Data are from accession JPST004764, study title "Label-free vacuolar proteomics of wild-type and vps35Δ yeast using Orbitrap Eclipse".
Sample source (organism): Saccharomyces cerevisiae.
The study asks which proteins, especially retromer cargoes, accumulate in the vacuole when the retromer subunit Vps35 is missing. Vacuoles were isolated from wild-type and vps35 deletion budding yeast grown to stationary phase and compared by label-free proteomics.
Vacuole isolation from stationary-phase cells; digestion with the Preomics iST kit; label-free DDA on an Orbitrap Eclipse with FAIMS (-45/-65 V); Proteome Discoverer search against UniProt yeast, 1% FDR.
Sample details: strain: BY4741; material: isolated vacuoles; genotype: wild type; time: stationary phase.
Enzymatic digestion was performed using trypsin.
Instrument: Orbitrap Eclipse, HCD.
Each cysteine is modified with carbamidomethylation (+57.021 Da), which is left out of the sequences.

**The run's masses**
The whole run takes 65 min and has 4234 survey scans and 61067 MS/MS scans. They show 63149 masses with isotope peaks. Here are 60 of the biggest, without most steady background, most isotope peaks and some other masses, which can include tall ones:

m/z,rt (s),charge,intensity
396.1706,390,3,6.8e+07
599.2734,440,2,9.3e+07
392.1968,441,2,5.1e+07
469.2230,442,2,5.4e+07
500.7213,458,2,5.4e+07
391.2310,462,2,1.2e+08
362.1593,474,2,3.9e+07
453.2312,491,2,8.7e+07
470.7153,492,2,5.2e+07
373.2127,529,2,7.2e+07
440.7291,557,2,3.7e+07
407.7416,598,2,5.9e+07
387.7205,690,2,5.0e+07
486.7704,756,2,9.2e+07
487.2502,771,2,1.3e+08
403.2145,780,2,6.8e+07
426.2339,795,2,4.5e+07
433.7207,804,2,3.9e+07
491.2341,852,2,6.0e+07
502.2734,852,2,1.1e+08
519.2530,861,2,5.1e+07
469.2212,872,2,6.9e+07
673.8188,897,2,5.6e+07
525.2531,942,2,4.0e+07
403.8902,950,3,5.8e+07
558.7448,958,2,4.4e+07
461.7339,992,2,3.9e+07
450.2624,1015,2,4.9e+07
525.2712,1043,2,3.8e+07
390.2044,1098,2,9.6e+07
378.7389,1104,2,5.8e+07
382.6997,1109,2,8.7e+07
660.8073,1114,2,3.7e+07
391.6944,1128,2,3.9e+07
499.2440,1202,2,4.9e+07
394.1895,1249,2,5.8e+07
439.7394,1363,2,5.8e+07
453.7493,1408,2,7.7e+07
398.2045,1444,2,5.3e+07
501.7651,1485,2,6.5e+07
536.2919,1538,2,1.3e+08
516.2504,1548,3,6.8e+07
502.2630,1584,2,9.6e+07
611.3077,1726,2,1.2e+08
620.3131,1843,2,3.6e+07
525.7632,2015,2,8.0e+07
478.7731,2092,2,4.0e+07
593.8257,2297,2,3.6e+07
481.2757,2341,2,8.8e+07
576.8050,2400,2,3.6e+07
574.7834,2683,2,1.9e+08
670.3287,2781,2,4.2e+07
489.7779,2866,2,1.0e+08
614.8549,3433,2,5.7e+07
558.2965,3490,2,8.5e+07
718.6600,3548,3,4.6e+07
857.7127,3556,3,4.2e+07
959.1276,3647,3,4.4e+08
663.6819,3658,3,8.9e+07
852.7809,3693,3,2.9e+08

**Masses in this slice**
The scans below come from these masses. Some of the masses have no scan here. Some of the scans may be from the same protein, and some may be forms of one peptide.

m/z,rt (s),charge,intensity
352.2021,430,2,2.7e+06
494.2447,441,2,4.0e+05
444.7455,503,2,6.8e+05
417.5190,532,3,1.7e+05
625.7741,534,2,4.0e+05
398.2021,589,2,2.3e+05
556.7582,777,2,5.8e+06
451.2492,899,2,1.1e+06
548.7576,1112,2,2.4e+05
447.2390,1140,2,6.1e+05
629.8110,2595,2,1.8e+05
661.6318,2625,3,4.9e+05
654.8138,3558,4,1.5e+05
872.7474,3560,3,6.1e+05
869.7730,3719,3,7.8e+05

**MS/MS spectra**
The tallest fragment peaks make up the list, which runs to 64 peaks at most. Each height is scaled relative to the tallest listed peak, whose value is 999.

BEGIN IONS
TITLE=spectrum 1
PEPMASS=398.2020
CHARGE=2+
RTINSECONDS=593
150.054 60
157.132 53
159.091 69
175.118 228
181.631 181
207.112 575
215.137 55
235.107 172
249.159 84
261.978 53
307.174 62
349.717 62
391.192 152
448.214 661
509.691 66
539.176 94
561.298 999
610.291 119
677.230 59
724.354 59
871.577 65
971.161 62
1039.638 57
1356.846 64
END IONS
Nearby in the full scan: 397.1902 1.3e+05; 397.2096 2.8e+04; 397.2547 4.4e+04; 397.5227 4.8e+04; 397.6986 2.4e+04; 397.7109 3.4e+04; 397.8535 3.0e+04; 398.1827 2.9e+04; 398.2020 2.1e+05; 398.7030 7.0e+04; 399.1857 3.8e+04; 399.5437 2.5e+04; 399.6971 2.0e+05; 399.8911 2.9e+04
Call: AYLGSER
Reliability: 0.99
Assignments: 561.298 y5, 448.214 y4, 207.112 a2, 175.118 y1, 235.107 b2, 391.192 y3, 724.354 y6

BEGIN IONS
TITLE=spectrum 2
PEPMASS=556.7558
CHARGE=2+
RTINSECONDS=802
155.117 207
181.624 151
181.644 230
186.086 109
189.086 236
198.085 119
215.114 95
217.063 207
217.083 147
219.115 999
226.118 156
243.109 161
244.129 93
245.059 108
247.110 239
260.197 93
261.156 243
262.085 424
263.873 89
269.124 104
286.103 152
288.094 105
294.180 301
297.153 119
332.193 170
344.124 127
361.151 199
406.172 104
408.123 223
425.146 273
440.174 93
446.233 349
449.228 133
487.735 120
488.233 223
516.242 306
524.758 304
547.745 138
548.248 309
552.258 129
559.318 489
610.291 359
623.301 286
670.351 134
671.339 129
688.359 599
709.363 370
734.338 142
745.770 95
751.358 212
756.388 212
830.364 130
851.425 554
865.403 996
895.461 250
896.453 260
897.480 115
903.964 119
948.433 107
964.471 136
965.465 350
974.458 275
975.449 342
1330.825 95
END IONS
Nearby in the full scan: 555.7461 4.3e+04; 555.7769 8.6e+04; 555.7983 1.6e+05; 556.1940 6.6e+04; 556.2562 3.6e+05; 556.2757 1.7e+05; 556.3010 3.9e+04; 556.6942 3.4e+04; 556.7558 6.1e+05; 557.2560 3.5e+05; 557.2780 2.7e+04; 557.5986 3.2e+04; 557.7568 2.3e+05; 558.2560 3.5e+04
Call: M(+15.99)NYELNANK
Reliability: 0.99
Assignments: 688.359 y6, 851.425 y7, 559.318 y5, 262.085 b2, 965.465 y8, 446.233 y4, 548.248 prec-NH3 2+, 524.758 prec-CH4SO 2+, 425.146 b3, 261.156 y2, 408.123 b3-NH3, 361.151 b3-CH4SO, 332.193 y3, 547.745 prec-H2O 2+, 670.351 y6-H2O, 671.339 y6-NH3, 198.085 b2-CH4SO, 245.059 b2-NH3, 948.433 y8-NH3, 244.129 y2-NH3

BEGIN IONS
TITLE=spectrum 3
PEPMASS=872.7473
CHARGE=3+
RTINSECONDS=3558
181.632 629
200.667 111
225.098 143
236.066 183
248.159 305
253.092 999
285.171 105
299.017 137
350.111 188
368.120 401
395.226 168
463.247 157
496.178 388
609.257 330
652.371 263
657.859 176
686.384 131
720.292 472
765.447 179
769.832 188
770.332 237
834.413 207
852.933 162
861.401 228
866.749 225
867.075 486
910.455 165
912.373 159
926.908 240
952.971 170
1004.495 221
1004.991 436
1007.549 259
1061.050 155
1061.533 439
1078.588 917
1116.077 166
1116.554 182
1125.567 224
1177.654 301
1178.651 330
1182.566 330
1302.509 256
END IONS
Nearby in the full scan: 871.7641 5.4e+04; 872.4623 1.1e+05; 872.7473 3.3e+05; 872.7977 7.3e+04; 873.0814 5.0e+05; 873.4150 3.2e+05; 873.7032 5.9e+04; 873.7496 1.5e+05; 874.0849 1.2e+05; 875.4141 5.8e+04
Call: DHDQLSTDFENHVANQLSGLFTK
Reliability: 0.99
Assignments: 253.092 b2, 1078.588 y10, 867.075 prec-NH3 3+, 720.292 b12 2+, 1004.991 y18 2+ isotope, 368.120 b3, 496.178 b4, 609.257 b5, 1178.651 y11 isotope, 1182.566 y21 2+, 248.159 y2, 1177.654 y11, 652.371 y6, 1007.549 y9, 1302.509 b11, 770.332 b13 2+ isotope, 866.749 prec-H2O 3+, 1004.495 y18 2+, 350.111 b3-H2O, 769.832 b13 2+, 1116.554 y20-NH3 2+, 765.447 y7, 657.859 y12 2+, 395.226 y3, 1116.077 y20-H2O 2+, 910.455 y16 2+, 852.933 y15 2+, 912.373 b8, 1061.050 y19 2+, 225.098 a2

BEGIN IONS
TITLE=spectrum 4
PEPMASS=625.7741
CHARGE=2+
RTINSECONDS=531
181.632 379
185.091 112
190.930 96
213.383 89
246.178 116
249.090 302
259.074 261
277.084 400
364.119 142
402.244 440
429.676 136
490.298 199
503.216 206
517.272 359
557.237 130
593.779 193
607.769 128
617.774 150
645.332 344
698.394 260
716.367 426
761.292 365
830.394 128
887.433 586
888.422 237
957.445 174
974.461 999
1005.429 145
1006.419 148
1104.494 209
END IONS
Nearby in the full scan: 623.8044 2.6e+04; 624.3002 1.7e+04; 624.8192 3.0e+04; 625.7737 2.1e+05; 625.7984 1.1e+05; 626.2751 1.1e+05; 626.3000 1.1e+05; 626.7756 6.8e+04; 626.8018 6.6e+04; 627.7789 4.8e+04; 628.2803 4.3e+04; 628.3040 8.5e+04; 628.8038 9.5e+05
Call: M(+15.99)ESGNAQDNRL
Reliability: 0.99
Assignments: 974.461 y9, 887.433 y8, 402.244 y3, 716.367 y6, 277.084 b2, 517.272 y4, 645.332 y5, 249.090 a2, 259.074 b2-H2O, 593.779 prec-CH4SO 2+, 957.445 y9-NH3, 364.119 b3

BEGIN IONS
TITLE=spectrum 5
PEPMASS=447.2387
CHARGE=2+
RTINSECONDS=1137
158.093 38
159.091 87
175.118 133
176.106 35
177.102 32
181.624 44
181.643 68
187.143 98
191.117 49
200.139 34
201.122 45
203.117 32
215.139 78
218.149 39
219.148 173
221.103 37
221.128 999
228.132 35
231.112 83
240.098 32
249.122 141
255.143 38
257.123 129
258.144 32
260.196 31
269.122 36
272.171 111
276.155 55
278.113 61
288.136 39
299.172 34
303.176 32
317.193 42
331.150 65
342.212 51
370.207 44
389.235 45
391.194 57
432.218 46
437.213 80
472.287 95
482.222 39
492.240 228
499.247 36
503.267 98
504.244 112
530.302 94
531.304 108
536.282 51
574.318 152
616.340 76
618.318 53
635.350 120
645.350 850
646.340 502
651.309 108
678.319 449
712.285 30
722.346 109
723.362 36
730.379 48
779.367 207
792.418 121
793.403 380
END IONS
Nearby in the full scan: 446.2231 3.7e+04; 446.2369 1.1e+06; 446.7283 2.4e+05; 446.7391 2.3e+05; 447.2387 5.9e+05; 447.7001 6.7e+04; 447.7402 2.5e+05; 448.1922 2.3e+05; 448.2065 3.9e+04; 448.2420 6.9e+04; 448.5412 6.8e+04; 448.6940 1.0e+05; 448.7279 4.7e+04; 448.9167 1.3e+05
Call: TFAANLEK
Reliability: 0.99
Assignments: 221.128 a2, 645.350 y6, 574.318 y5, 249.122 b2, 257.123 internal-AAN, 792.418 y7, 231.112 b2-H2O, 391.194 b4, 276.155 y2, 618.318 b6, 389.235 y3, 370.207 internal-AANL, 258.144 y2-H2O

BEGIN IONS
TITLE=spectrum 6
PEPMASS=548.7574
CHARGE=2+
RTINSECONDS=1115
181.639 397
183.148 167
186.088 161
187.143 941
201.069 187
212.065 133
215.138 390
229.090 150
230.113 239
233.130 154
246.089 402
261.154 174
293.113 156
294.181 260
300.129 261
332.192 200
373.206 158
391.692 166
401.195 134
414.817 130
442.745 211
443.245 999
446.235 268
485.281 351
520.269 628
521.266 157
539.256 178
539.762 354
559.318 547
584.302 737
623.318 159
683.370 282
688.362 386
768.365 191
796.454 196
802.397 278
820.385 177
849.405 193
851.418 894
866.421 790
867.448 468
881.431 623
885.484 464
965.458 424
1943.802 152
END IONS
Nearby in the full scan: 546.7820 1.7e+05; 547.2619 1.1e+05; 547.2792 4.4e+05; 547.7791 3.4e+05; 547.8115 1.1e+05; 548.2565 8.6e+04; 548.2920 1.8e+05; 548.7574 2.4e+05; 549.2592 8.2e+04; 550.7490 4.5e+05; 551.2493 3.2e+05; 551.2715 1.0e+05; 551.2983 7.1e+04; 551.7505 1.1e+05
Relative to scan 2, the neutral mass is about 16.00 Da lighter. The peaks in common include scan 2's y2, y3, y4, y5, y6, y7 and y8. Shifted by that mass: that scan's b2 to 246.089.
Call: MNYELNANK
Reliability: 0.99
Assignments: 851.418 y7, 559.318 y5, 965.458 y8, 246.089 b2, 688.362 y6, 446.235 y4, 300.129 internal-NAN, 332.192 y3, 261.154 y2

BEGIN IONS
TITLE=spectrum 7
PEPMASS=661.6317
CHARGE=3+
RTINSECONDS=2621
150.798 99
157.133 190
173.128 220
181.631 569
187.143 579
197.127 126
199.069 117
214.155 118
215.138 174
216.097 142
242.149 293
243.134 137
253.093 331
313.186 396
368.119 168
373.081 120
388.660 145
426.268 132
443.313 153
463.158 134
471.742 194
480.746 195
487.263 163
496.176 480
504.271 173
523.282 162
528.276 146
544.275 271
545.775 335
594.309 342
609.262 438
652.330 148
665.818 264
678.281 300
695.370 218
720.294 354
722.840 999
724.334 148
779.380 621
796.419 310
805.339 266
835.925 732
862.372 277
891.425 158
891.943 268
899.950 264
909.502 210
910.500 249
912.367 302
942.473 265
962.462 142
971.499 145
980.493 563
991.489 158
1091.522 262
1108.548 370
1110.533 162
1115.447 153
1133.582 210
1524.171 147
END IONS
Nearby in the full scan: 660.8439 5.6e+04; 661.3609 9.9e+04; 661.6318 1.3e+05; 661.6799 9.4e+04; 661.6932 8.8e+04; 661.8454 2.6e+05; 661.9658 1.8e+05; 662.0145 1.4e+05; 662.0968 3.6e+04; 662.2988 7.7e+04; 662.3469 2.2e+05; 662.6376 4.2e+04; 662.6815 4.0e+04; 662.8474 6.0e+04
Relative to scan 3, this peptide measures about 633.35 Da lighter. The peaks in common include that scan's b2, b3, b4, b5, b8 and b12 2+.
Call: DHDQLSTDFENHVANQL
Reliability: 0.99
Assignments: 496.176 b4, 609.262 b5, 720.294 b12 2+, 253.093 b2, 912.367 b8, 678.281 b6-H2O, 242.149 y2-H2O, 862.372 b15 2+, 805.339 b14 2+, 368.119 b3, 243.134 y2-NH3

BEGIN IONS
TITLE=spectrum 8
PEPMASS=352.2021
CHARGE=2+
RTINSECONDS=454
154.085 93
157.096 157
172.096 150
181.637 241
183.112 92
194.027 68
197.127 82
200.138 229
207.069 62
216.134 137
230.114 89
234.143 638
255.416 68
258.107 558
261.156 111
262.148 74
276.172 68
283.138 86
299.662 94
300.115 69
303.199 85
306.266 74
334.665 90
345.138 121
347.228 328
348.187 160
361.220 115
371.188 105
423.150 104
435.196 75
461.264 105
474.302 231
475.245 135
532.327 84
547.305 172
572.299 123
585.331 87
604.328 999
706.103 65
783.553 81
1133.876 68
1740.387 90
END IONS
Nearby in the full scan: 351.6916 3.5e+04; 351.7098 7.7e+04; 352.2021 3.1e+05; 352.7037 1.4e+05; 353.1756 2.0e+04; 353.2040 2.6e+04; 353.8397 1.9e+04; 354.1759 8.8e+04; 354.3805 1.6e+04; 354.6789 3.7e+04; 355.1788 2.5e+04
Call: VGAEISK
Reliability: 0.85
Competing matches: another sequence or form (prob. 0.15)
Assignments: 604.328 y6, 234.143 y2, 258.107 internal-GAE, 347.228 y3, 200.138 a3, 547.305 y5, 157.096 b2, 216.134 y2-H2O, 371.188 internal-GAEI

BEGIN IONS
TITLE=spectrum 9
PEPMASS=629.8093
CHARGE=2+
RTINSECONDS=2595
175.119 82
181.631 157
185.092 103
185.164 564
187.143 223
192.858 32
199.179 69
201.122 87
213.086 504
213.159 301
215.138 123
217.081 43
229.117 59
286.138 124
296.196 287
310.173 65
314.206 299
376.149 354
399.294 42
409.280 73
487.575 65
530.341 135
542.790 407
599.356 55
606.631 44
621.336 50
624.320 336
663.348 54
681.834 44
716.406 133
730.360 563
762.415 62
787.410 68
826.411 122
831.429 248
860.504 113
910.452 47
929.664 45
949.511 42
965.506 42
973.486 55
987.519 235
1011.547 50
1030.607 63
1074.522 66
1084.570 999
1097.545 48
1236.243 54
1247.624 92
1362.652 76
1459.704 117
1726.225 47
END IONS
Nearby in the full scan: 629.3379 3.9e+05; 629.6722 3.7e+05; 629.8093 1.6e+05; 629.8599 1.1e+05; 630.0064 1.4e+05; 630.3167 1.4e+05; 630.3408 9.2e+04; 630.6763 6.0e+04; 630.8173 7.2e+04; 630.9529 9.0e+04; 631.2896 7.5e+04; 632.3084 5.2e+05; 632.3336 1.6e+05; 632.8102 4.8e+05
Call: PSTFYLDIM(+15.99)R
Reliability: 0.80
Competing matches: another sequence or form (prob. 0.20)
Assignments: 286.138 b3, 826.411 y6, 185.092 b2, 175.119 y1, 1074.522 y8, 762.415 y6-CH4SO, 973.486 y7, 663.348 y5

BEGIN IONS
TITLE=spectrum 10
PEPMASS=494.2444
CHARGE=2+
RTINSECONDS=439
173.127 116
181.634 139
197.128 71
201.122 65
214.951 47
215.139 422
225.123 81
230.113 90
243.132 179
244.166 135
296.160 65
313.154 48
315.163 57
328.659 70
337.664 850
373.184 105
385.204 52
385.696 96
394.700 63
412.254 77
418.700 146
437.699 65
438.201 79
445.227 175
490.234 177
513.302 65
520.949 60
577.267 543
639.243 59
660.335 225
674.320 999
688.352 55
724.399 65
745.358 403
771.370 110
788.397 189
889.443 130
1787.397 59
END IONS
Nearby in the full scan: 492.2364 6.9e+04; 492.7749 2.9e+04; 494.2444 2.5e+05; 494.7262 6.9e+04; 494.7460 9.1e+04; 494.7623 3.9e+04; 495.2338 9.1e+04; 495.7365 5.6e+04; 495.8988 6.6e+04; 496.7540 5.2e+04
Call: EIAPSGSNGR
Reliability: 0.90
Assignments: 674.320 y7, 337.664 y7 2+, 577.267 y6, 215.139 a2, 745.358 y8, 243.132 b2, 490.234 y5, 373.184 y8 2+, 225.123 b2-H2O, 328.659 y7-H2O 2+, 296.160 b3-H2O
Probably mixed in: VTQM(+15.99)TPAPK, 2+, precursor 494.76. Ions: 201.122 b2, 244.166 y2, 412.254 y4, 513.302 y5, 660.335 y6, 788.397 y7, 889.443 y8

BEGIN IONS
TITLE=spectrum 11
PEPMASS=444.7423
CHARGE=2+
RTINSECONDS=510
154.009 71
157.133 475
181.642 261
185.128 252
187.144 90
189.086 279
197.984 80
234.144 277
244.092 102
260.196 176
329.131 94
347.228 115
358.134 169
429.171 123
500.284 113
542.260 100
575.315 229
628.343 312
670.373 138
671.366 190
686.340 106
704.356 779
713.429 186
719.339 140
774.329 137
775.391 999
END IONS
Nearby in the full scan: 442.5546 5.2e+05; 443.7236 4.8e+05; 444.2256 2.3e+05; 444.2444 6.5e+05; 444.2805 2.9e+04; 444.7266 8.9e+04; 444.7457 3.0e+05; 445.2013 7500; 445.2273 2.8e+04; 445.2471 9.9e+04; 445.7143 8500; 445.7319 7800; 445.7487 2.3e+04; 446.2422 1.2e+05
Call: LAENNISK
Reliability: 0.99
Assignments: 775.391 y7, 704.356 y6, 157.133 a2, 234.144 y2, 185.128 b2, 575.315 y5, 358.134 internal-ENN, 429.171 internal-AENN, 347.228 y3, 686.340 y6-H2O, 244.092 internal-EN, 542.260 b5

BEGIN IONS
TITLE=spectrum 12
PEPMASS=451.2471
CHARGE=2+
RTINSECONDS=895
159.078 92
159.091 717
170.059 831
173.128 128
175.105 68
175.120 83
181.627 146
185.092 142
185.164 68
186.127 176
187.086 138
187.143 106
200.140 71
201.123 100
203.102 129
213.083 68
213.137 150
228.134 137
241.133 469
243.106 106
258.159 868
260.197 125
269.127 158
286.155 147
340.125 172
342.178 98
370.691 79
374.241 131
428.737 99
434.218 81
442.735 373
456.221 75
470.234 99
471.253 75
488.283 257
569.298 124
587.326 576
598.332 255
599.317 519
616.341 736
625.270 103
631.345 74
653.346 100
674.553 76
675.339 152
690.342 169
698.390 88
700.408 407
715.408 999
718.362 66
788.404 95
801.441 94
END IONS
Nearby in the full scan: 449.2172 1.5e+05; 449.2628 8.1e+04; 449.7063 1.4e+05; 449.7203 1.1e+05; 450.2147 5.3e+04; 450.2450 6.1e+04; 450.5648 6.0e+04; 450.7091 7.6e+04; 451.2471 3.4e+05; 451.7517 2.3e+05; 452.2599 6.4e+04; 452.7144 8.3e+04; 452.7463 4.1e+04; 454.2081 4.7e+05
Call: WVQNNLK
Reliability: 0.98
Assignments: 715.408 y6, 258.159 a2, 616.341 y5, 159.091 W immonium, 599.317 y5-NH3, 442.735 prec-NH3 2+, 488.283 y4, 286.155 b2, 228.134 internal-VQ, 374.241 y3, 260.197 y2, 243.106 internal-QN, 625.270 b5-NH3, 470.234 internal-QNNL, 342.178 internal-VQN, 698.390 y6-NH3, 456.221 internal-VQNN, 471.253 y4-NH3, 200.140 internal-VQ-CO

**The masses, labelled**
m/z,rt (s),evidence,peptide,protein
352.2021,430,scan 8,VGAEISK,ATP20
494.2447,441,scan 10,EIAPSGSNGR,PDX1
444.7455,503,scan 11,LAENNISK,PDX1
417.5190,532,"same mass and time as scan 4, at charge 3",M(+15.99)ESGNAQDNRL,PEX14
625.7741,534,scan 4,M(+15.99)ESGNAQDNRL,PEX14
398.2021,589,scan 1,AYLGSER,NDI1
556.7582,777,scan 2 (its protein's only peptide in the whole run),M(+15.99)NYELNANK,YGR026W (rests on one peptide)
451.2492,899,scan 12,WVQNNLK,BZZ1
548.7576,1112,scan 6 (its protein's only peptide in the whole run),MNYELNANK,YGR026W (rests on one peptide)
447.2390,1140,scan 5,TFAANLEK,NDI1
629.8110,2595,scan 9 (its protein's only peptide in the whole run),PSTFYLDIM(+15.99)R (uncertain),"HEM2, if the peptide is right (rests on one peptide)"
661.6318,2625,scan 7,DHDQLSTDFENHVANQL,BZZ1
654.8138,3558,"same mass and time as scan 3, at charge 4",DHDQLSTDFENHVANQLSGLFTK,BZZ1
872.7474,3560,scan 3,DHDQLSTDFENHVANQLSGLFTK,BZZ1
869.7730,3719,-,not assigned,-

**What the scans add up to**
- Scans 1 and 5: 2 peptides of Rotenone-insensitive NADH-ubiquinone oxidoreductase, mitochondrial (NDI1, P32340). These scans cover residues 207-214 and 448-454 of its 513 residues.
- Scans 3, 7 and 12: 3 peptides of Protein BZZ1 (BZZ1, P38822). These scans cover residues 21-27 and 102-124 of its 633 residues.
- Scans 10 and 11: 2 peptides of Pyruvate dehydrogenase complex protein X component, mitochondrial (PDX1, P16451). These scans cover residues 178-185 and 191-200 of its 410 residues.